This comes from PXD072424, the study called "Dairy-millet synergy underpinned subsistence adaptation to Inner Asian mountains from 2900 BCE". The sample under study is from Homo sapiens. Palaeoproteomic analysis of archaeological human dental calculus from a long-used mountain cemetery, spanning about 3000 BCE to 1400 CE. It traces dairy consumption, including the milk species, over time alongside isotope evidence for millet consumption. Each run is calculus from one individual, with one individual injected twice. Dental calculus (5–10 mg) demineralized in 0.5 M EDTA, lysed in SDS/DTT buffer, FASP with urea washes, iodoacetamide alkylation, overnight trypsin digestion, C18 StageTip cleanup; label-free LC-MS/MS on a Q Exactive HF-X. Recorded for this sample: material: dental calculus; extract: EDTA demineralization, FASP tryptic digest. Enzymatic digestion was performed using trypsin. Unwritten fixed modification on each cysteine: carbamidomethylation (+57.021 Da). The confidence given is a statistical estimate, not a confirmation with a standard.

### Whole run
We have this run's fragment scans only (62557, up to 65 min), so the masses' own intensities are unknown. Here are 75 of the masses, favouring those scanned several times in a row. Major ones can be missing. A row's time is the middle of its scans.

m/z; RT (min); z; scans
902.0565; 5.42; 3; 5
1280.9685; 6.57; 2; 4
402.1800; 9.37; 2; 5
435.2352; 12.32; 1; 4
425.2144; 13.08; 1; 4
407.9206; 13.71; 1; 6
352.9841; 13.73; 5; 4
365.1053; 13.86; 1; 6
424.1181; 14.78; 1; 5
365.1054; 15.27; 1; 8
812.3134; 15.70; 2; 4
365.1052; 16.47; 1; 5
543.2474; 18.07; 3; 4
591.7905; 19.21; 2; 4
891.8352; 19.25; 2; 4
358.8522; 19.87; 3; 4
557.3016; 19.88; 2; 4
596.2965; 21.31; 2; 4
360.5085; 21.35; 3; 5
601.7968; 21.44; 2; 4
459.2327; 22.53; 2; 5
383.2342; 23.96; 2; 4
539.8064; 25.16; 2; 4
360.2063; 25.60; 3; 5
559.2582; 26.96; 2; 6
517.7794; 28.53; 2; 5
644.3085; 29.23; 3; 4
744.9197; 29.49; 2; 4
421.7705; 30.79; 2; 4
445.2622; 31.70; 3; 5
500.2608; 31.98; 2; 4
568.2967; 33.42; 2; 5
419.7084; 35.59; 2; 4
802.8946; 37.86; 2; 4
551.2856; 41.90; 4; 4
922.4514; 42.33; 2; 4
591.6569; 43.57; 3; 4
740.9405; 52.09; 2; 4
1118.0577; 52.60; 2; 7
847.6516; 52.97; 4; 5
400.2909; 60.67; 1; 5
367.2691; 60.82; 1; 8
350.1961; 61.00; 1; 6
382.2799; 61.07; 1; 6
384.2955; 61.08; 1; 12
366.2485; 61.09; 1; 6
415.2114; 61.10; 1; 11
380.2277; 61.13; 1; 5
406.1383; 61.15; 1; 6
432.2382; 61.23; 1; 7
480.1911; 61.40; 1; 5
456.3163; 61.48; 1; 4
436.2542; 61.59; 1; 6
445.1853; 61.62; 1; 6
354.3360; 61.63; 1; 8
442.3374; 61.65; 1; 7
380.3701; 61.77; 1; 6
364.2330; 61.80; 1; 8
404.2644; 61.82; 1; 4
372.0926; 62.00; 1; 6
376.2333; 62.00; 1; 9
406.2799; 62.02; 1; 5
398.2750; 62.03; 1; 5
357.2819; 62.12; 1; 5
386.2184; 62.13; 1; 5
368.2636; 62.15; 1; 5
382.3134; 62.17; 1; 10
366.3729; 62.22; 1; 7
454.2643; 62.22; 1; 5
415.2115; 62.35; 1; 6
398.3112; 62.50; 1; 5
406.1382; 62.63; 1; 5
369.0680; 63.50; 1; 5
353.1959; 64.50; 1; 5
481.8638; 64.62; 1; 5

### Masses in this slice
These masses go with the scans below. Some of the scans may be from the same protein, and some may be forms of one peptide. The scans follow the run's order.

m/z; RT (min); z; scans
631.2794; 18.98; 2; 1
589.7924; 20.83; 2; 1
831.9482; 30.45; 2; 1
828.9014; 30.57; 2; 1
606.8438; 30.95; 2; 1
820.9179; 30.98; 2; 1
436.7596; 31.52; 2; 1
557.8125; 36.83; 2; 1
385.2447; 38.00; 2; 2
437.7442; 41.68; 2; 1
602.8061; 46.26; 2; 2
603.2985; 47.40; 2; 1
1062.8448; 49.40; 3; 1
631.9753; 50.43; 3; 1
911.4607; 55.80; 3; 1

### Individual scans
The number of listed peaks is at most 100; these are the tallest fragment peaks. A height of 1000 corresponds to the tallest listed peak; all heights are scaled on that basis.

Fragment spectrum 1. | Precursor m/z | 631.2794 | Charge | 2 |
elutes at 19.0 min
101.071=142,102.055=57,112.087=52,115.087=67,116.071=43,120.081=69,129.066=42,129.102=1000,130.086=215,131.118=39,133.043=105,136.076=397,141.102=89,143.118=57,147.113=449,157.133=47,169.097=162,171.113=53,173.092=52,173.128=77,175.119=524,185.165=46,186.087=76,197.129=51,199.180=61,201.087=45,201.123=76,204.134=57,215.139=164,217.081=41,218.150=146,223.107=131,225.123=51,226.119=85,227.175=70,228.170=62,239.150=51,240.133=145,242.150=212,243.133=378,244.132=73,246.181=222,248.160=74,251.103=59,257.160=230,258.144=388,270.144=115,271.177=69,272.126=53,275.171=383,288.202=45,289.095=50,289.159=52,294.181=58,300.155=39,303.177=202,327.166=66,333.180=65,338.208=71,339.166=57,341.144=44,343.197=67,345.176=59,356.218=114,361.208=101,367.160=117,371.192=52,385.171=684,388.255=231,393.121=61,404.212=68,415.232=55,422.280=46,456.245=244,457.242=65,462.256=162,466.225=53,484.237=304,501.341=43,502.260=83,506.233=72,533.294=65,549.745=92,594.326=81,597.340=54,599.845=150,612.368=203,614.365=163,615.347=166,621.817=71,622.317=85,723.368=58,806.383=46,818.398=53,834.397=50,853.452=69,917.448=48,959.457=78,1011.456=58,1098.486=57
Labelled peaks:
101.071,imm. Q
102.055,imm. E
120.081,imm. F
129.102,y1-H2O
130.086,y1-NH3
133.043,imm. C(cam)
136.076,imm. Y
147.113,y1
223.107,a2
251.103,b2
294.181,y2
393.121,b3-H2O
422.280,y3
506.233,y8^2+
549.745,y9^2+
594.326,y5
723.368,y6
834.397,y7-NH3
1011.456,y8
1098.486,y9
Interpretation: YSCQEGDKFK
Chance of being right: 90%
From: Protein S100-A2 (S100A2, P29034)

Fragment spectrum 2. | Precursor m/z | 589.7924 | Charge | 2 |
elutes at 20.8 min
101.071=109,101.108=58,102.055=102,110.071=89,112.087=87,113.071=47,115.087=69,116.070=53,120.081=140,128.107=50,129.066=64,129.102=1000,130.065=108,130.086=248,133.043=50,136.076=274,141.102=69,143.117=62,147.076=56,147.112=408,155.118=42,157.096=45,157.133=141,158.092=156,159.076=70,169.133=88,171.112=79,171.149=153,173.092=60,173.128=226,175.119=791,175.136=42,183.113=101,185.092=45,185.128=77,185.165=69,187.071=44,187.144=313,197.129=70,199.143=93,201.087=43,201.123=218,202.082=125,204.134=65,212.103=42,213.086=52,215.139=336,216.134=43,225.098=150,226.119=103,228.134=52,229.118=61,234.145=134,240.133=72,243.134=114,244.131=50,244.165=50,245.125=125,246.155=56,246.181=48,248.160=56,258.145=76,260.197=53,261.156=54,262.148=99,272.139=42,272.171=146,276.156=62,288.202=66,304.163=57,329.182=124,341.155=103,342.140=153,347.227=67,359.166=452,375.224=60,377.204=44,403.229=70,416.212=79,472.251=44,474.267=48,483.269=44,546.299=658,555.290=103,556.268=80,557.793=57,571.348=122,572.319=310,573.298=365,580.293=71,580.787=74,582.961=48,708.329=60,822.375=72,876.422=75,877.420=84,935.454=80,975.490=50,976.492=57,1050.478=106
Labelled peaks:
101.108,a1
102.055,imm. E
112.087,imm. R-NH3
158.092,y1-NH3
175.119,y1
216.134,a2
226.119,b2-H2O
244.131,b2
304.163,y2
403.229,y3
580.787,prec-H2O^2+
708.329,y5
822.375,y6
935.454,y7
1050.478,y8
Interpretation: KDINSW(diox)VER
Chance of being right: 40%
From: Serpin B10 (SERPINB10, P48595), if the peptide is right

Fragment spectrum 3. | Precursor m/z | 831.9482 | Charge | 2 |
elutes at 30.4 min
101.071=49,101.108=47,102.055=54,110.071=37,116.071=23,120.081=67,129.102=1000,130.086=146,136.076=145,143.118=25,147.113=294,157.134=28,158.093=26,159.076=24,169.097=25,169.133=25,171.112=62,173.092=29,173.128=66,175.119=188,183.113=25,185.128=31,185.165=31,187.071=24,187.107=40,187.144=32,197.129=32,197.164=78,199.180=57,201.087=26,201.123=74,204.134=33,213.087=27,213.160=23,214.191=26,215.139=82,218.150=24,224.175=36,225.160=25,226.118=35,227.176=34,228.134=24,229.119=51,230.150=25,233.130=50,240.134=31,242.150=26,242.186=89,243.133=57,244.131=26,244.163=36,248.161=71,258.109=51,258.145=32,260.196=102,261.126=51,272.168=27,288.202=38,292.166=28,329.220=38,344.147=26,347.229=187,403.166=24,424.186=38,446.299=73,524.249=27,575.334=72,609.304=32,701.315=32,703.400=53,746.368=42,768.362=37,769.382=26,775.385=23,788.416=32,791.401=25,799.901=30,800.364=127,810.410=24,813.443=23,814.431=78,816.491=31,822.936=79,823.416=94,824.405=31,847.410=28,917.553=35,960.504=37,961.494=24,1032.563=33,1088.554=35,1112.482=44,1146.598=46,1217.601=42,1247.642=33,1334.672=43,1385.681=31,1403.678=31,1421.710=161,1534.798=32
Labelled peaks:
101.071,a2
101.108,imm. K
102.055,imm. E
129.102,y1-H2O
130.086,y1-NH3
147.113,y1
240.134,GIS-H2O internal
242.150,b3
242.186,y2-H2O
258.145,GIS internal
260.196,y2
329.220,ISK internal
403.166,CEI internal
703.400,y6
816.491,y7
822.936,prec-H2O^2+
823.416,prec-NH3^2+
847.410,b8
1334.672,y11
1385.681,b13-H2O
1403.678,b13
1421.710,y12
1534.798,y13
Interpretation: AGISKTCEIEVSQLK
Chance of being right: 90%
From: Titin (TTN, Q8WZ42)

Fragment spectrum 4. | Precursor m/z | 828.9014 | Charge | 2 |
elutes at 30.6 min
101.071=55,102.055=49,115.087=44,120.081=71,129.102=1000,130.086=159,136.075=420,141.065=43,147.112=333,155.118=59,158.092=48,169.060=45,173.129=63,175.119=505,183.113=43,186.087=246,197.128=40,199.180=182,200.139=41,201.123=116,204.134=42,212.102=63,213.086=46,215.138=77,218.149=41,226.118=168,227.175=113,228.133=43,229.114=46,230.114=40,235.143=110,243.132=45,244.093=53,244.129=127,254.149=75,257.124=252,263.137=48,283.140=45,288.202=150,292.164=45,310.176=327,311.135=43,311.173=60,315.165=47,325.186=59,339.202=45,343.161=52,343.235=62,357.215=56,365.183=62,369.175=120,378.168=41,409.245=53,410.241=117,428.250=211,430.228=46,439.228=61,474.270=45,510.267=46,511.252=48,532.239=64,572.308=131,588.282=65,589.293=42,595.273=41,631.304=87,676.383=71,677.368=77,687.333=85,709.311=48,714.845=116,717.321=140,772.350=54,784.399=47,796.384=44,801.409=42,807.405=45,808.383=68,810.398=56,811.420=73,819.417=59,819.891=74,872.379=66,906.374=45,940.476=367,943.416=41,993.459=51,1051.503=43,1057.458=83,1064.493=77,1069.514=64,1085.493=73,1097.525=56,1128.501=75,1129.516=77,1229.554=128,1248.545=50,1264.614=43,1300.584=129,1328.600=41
Labelled peaks:
102.055,imm. E
129.102,y1-H2O
130.086,y1-NH3
136.075,imm. Y
147.112,y1
201.123,a2
229.114,b2
254.149,PGV internal
292.164,y2-H2O
310.176,y2
315.165,DKA internal
339.202,b3-H2O
357.215,b3
369.175,PGVD internal
378.168,VDY internal
409.245,y3
410.241,b4-H2O
428.250,b4
532.239,PGVDY internal
572.308,y4
588.282,b5
631.304,PGVDYV internal
687.333,y5
714.845,y12^2+
717.321,b6
772.350,y13^2+
819.891,prec-H2O^2+
940.476,y8
1051.503,y9-H2O
1069.514,y9
1085.493,b10
1229.554,y10
1248.545,b11
1300.584,y11
Interpretation: LDKACEPGVDYVYK
Chance of being right: 99%
From: Complement C3 (C3, P01024)

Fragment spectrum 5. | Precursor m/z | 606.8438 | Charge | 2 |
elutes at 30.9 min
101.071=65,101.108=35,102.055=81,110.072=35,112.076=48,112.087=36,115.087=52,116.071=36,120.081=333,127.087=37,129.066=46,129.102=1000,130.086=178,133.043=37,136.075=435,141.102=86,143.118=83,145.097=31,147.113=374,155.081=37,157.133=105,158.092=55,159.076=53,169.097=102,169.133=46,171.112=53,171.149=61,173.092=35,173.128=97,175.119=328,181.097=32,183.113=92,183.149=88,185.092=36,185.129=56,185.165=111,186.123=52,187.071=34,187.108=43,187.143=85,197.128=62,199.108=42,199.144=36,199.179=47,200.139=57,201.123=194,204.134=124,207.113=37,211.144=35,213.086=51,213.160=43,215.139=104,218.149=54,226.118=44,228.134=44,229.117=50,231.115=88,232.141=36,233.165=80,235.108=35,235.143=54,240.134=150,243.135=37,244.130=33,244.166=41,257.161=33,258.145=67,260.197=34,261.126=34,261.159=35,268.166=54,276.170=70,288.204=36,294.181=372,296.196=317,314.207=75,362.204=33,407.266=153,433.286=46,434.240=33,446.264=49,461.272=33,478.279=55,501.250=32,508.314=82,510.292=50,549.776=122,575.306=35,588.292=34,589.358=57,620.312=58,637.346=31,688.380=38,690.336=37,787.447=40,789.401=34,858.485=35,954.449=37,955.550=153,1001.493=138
Labelled peaks:
101.108,a1
102.055,imm. E
129.102,y1-H2O
130.086,y1-NH3
147.113,y1
186.123,y2-H2O
187.108,y2-NH3
204.134,y2
240.134,b2-H2O
258.145,b2
446.264,y4
478.279,y9^2+
575.306,y5
688.380,y6
787.447,y7
858.485,y8
955.550,y9
Interpretation: KEPAVLELEGK
Chance of being right: 99%
From: Adenylyl cyclase-associated protein 1 (CAP1, Q01518)

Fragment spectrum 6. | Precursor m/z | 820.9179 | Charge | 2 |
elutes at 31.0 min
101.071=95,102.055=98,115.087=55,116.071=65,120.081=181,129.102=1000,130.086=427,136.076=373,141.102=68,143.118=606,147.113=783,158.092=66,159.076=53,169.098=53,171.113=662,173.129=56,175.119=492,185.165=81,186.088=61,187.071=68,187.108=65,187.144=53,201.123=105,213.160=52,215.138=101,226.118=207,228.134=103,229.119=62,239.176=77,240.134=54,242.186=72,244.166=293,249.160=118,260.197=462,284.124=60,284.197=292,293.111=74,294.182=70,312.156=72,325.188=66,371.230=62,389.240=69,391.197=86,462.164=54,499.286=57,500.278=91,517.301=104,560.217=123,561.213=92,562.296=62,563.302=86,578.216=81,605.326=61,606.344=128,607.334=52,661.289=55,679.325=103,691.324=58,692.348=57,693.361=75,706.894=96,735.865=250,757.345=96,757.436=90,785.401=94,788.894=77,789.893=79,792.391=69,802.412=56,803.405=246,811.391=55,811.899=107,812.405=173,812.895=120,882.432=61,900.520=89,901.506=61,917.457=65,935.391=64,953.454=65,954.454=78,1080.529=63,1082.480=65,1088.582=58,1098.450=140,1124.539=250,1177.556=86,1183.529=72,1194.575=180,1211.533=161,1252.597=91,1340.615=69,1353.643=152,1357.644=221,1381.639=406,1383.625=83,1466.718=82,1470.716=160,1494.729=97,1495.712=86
Labelled peaks:
101.071,imm. Q
102.055,imm. E
129.102,y1-H2O
130.086,y1-NH3
136.076,imm. Y
143.118,a2
147.113,y1
171.113,b2
185.165,VL-CO internal
213.160,VL internal
242.186,y2-H2O
260.197,y2
284.197,b3
371.230,y3-H2O
389.240,y3
391.197,LYN internal
499.286,y4-H2O
500.278,y4-NH3
517.301,y4
679.325,y10^2+
691.324,b11^2+
735.865,y11^2+
785.401,y12^2+
812.405,prec-NH3^2+
1080.529,y8
1124.539,b9
1177.556,y9-NH3
1194.575,y9
1252.597,b10
1340.615,y10-NH3
1353.643,a11
1357.644,y10
1381.639,b11
1470.716,y11
1494.729,b12
Interpretation: AVLYNYRQ(deam)N(deam)QELK
Chance of being right: 98%
From: Complement C3 (C3, P01024)

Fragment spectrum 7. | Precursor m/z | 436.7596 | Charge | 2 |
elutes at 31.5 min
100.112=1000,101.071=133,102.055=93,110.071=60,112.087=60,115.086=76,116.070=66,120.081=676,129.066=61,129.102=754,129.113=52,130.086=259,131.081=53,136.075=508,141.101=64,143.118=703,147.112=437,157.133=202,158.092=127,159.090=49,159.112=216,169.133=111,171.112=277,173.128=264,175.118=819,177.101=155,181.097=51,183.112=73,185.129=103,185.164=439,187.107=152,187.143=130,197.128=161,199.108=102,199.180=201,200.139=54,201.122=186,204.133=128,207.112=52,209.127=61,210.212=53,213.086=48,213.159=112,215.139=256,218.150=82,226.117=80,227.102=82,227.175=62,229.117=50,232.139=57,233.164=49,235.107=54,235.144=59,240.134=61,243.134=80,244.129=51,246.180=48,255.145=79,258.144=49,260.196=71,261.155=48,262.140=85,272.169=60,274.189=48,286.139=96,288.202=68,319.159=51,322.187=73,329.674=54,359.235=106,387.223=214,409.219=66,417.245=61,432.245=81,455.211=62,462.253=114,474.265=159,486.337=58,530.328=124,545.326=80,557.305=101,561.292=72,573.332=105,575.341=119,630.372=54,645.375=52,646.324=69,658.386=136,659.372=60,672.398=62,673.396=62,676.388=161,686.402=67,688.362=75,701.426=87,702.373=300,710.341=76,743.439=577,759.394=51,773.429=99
Labelled peaks:
129.102,y1-H2O
130.086,y1-NH3
147.112,y1
169.133,a2
197.128,b2
244.129,y2-H2O
262.140,y2
387.223,y7^2+
462.253,y4
575.341,y5
658.386,y6-H2O
676.388,y6
773.429,y7
Interpretation: VPTISIN(deam)K
Chance of being right: 90%
From: Adenylyl cyclase-associated protein 1 (CAP1, Q01518) (or a close relative)

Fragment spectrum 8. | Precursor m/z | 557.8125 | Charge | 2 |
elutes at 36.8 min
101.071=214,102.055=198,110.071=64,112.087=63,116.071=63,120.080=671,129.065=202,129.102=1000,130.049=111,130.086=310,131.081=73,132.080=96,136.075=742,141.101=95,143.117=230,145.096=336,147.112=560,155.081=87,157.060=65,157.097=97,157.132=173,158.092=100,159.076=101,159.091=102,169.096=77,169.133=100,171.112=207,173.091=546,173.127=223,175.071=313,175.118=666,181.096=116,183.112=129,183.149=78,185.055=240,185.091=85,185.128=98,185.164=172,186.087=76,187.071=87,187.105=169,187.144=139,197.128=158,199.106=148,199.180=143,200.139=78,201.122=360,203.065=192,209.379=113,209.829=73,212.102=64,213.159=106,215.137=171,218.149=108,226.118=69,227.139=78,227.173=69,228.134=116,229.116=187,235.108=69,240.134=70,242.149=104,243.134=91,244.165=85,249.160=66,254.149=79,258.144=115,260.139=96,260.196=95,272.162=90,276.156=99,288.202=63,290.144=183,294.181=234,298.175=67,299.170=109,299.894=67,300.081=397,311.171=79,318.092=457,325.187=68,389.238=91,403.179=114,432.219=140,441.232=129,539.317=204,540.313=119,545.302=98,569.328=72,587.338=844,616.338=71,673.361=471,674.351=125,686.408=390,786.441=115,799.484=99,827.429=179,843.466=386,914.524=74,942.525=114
Labelled peaks:
101.071,imm. Q
102.055,imm. E
112.087,imm. R-NH3
158.092,y1-NH3
173.127,a2
175.118,y1
183.112,b2-H2O
201.122,b2
244.165,a3
254.149,b3-H2O
272.162,b3
288.202,y2
311.171,b4-H2O
545.302,y4
616.338,y5
786.441,y7
827.429,b9
843.466,y8
Interpretation: SIAGVAAQEIR
Chance of being right: 99%
From: ERBB receptor feedback inhibitor 1 (ERRFI1, Q9UJM3)

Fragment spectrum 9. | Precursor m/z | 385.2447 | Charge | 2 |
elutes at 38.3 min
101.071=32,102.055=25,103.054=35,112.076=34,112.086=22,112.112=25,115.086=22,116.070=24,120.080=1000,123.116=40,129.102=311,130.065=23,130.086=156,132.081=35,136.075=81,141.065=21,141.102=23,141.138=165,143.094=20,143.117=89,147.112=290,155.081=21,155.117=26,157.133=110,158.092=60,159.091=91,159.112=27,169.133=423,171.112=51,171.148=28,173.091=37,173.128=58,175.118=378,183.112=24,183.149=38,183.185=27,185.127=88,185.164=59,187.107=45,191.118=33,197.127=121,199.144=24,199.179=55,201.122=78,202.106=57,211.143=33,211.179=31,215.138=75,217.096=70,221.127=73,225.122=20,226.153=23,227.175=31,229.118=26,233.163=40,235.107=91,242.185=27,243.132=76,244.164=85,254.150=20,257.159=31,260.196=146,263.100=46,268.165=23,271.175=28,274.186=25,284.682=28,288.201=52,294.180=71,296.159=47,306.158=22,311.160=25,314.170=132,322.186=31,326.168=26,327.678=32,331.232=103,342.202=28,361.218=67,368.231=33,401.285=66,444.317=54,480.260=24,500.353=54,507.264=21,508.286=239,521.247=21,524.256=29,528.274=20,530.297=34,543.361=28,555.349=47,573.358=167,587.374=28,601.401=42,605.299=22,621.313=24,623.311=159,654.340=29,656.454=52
Labelled peaks:
129.102,y1-H2O
130.086,y1-NH3
147.112,y1
201.122,a2
229.118,b2
242.185,y2-H2O
260.196,y2
326.168,b3
331.232,y3
444.317,y4
Interpretation: IN(deam)PLALK
Chance of being right: 50%
Close rivals: LPDLALK (prob. 10%)
Another sequence also explains some of the peaks.
From: Apolipoprotein B-100 (APOB, P04114), if the peptide is right

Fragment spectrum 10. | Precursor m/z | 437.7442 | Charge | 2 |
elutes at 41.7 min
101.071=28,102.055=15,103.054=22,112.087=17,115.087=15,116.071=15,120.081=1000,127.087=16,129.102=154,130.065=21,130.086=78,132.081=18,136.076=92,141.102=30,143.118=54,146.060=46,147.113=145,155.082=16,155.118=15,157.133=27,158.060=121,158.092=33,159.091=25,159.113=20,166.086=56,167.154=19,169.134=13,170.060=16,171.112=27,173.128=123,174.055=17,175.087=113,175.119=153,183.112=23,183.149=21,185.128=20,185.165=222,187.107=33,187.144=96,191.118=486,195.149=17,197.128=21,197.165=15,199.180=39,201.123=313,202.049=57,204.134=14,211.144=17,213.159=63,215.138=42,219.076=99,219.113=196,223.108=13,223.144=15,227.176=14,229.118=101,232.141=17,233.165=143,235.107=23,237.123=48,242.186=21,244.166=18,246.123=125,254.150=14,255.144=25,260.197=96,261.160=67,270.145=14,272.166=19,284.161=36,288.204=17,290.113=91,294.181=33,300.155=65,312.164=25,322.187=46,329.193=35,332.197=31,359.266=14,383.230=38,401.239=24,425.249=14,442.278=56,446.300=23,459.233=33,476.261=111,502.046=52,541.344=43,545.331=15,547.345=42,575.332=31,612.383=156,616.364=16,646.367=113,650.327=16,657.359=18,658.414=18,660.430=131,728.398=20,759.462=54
Labelled peaks:
129.102,y1-H2O
130.086,y1-NH3
147.113,y1
201.123,a2
229.118,b2
242.186,y2-H2O
260.197,y2
300.155,b3
575.332,y5
646.367,y6
759.462,y7
Interpretation: N(deam)LAVTDIK
Chance of being right: 60%
From: Titin (TTN, Q8WZ42), if the peptide is right

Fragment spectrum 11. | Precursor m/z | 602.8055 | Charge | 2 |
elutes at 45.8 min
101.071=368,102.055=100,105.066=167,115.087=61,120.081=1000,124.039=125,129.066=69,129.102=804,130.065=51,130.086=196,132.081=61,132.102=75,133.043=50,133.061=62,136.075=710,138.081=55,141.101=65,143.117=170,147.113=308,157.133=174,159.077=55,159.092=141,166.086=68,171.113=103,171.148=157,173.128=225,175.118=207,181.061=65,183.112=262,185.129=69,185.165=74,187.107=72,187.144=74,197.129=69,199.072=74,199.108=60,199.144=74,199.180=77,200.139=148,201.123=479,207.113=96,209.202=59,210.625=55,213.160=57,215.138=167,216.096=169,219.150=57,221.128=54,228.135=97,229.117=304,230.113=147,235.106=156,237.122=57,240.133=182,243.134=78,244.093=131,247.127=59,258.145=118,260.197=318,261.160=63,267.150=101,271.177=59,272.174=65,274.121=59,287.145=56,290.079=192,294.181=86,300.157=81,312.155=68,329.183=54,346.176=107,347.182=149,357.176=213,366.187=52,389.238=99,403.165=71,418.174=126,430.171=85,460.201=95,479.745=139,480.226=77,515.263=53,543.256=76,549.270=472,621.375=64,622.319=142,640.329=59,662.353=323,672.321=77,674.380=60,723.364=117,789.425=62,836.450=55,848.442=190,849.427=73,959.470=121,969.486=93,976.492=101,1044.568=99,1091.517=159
Labelled peaks:
101.071,imm. Q
102.055,imm. E
132.102,y1
133.043,imm. C(cam)
159.092,imm. W
201.123,a2
229.117,b2
260.197,y2
329.183,a3
357.176,b3
389.238,y3
403.165,LCE internal
418.174,CEK internal
430.171,DQW internal
460.201,WLC internal
479.745,y7-H2O^2+
515.263,a4
543.256,b4
549.270,y4
662.353,y5
959.470,y7-NH3
976.492,y7
1091.517,y8
Interpretation: LDQWLCEKL
Chance of being right: 99%
From: Alpha-lactalbumin (LALBA, P00711, Bos taurus), a common contaminant

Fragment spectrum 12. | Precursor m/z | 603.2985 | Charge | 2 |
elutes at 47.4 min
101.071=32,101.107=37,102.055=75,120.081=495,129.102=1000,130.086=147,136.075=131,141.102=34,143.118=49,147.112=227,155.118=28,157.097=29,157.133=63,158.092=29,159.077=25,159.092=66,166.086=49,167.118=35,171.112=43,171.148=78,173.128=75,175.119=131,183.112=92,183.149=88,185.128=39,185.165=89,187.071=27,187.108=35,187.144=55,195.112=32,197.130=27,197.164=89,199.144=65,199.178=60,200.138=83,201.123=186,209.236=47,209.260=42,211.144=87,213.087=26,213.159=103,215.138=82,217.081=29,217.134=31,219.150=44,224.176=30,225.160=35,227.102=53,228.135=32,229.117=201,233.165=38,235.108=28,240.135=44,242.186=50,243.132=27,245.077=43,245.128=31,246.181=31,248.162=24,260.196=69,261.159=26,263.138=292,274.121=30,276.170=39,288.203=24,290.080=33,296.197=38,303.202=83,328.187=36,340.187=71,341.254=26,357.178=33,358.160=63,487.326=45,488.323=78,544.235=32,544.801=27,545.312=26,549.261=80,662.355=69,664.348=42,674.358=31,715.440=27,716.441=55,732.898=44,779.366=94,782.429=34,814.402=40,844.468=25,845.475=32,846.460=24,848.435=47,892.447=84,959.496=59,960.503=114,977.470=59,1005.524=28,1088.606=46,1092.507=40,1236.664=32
Relative to scan 11, the neutral mass is about 0.99 Da heavier. The peaks in common include scan 11's b2, y2, y4 and y5. Moved by the same mass: scan 11's b3 to 358.160, b4 to 544.235, y7 to 977.470, y8 to 1092.507.
Labelled peaks:
101.107,imm. K
102.055,imm. E
159.092,imm. W
201.123,a2
229.117,b2
242.186,y2-H2O
260.196,y2
358.160,b3
544.235,b4
549.261,y4
662.355,y5
848.435,y6
977.470,y7
1092.507,y8
Interpretation: LDQ(deam)WLCEKL
Chance of being right: 85%
From: Alpha-lactalbumin (LALBA, P00711, Bos taurus), a common contaminant

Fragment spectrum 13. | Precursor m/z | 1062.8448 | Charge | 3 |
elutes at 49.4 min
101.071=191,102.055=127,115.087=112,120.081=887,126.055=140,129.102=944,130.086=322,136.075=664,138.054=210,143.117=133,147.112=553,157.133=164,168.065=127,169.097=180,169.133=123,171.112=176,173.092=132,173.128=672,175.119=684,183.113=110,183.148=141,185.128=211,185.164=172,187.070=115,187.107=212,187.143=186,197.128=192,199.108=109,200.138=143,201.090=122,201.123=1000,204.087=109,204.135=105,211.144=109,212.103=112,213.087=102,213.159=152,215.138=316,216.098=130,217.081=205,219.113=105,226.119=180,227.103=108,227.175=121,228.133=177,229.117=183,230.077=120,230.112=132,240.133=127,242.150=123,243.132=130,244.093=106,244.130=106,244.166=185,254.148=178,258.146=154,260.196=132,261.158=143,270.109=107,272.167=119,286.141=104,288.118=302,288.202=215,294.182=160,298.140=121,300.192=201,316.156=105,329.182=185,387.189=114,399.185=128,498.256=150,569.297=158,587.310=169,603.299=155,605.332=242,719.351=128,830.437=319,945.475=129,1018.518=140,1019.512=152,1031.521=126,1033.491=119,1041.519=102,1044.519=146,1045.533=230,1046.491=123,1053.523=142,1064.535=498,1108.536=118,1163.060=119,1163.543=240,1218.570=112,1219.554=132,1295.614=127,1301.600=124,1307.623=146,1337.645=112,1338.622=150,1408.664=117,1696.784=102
Labelled peaks:
120.081,imm. F
129.102,y1-H2O
130.086,y1-NH3
136.075,imm. Y
147.112,y1
187.143,a2
197.128,b2-H2O
200.138,y2-H2O
201.123,y2-NH3
215.138,b2
244.166,a3
254.148,b3-H2O
258.146,b5^2+
498.256,b5-NH3
1301.600,y12
Interpretation: TLGKDNSKNVFFSPMSMSCALAMVYMGAK isolated at M+1
Chance of being right: 15%
Close rivals: TLGKDNSKN(deam)VFFSPMSMSCALAMVYMGAK (prob. 5%); TLGKDN(deam)SKNVFFSPMSMSCALAMVYMGAK (prob. 5%)
A deamidated peptide is hard to tell from a heavier isotope of the unmodified one.
From: Serpin B6 (SERPINB6, P35237), if the peptide is right

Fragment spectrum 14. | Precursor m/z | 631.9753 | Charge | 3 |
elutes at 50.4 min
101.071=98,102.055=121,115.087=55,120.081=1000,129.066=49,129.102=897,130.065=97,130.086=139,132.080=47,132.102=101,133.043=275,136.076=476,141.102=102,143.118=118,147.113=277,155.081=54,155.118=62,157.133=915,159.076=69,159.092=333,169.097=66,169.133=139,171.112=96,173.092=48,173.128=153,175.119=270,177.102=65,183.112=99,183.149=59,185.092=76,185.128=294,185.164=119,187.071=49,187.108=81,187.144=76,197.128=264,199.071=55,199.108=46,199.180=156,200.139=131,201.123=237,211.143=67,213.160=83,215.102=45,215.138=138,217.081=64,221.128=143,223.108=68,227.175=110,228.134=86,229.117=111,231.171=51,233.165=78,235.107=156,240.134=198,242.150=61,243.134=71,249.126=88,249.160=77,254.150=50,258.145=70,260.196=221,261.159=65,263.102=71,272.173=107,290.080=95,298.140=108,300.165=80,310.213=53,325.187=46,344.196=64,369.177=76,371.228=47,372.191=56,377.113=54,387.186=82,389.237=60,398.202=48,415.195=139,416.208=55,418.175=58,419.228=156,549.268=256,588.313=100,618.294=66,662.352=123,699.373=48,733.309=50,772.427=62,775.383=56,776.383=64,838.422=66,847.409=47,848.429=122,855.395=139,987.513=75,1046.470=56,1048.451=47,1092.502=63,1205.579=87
Against scan 12, the neutral mass is about 688.32 Da heavier. Recurring here: that scan's y2, y4, y5, y6 and y8. Moved by the same mass: scan 12's b3 to 1046.470 (b9 here).
Labelled peaks:
102.055,imm. E
132.102,y1
133.043,imm. C(cam)
157.133,a2
159.092,imm. W
185.128,b2
260.196,y2
371.228,y3-H2O
377.113,CSE internal
389.237,y3
416.208,y6-NH3^2+
418.175,CEK internal
549.268,y4
662.352,y5
775.383,y12^2+
848.429,y6
855.395,y13^2+
1046.470,b9
1092.502,y8
1205.579,y9
Interpretation: ALCSEKLDQ(deam)WLCEKL
Chance of being right: 95%
From: Alpha-lactalbumin (LALBA, P00711, Bos taurus), a common contaminant

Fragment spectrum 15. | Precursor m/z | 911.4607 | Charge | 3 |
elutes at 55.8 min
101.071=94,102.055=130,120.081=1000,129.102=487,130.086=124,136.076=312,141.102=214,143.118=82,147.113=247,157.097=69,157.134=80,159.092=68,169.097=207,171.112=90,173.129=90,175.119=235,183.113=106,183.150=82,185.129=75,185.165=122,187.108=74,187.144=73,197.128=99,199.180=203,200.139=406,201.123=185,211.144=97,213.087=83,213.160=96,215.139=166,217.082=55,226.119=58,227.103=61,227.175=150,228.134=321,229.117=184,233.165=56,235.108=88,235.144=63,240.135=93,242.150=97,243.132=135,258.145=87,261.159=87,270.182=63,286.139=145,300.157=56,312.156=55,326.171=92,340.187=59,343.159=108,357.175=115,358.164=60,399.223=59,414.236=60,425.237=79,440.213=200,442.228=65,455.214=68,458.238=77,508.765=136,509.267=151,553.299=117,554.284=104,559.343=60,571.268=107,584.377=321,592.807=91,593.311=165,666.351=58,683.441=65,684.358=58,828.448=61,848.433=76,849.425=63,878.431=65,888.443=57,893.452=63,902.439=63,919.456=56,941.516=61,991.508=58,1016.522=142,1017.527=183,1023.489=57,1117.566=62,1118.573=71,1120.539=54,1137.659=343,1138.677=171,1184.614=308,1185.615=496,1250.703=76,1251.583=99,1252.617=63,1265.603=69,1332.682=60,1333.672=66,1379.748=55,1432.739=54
Labelled peaks:
102.055,imm. E
120.081,imm. F
129.102,y1-H2O
130.086,y1-NH3
147.113,y1
159.092,imm. W
173.129,a2
183.113,b2-H2O
201.123,b2
240.135,b3-H2O
258.145,b3
340.187,PEI internal
414.236,a5
442.228,b5
571.268,b6
592.807,b11^2+
593.311,b11^2+ iso1
666.351,b12^2+
684.358,b7
893.452,b16-H2O^2+
902.439,b16^2+
1184.614,b11
1185.615,b11 iso1
Interpretation: ISGSPEIKVSWFRNDSELHESWK isolated at M+1
Chance of being right: 75%
From: Titin (TTN, Q8WZ42), if the peptide is right

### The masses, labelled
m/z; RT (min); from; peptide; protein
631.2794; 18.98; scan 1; YSCQEGDKFK; S100A2
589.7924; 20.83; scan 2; KDINSW(diox)VER (only a guess); SERPINB10, if the peptide is right
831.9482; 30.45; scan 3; AGISKTCEIEVSQLK; TTN
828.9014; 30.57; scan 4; LDKACEPGVDYVYK; C3
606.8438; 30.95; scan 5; KEPAVLELEGK; CAP1
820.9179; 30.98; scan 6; AVLYNYRQ(deam)N(deam)QELK; C3
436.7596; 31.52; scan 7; VPTISIN(deam)K; CAP1 (or a close relative)
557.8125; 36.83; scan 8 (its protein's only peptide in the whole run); SIAGVAAQEIR; ERRFI1 (rests on one peptide)
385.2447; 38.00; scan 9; IN(deam)PLALK (uncertain); APOB, if the peptide is right
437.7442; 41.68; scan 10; N(deam)LAVTDIK (uncertain); TTN, if the peptide is right
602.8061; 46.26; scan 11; LDQWLCEKL; LALBA of Bos taurus, a contaminant
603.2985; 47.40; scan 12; LDQ(deam)WLCEKL; LALBA of Bos taurus, a contaminant
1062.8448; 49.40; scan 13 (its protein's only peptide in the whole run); TLGKDNSKNVFFSPMSMSCALAMVYMGAK isolated at M+1 (only a guess); SERPINB6, if the peptide is right (rests on one peptide)
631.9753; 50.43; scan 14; ALCSEKLDQ(deam)WLCEKL; LALBA of Bos taurus, a contaminant
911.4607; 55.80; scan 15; ISGSPEIKVSWFRNDSELHESWK isolated at M+1 (uncertain); TTN, if the peptide is right

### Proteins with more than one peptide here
- Scans 4 and 6: 2 peptides of Complement C3 (C3, P01024). These scans cover residues 849-861 and 1533-1546 of its 1663 residues.
- Scans 5 and 7: 2 peptides of Adenylyl cyclase-associated protein 1 (CAP1, Q01518). These scans cover residues 317-327 and 405-412 of its 475 residues. 1 of the peptides could also come from a close relative.
- Scans 11, 12 and 14: 2 peptides of Alpha-lactalbumin (LALBA, P00711, Bos taurus), a common contaminant. These scans cover residues 128-142 of its 142 residues.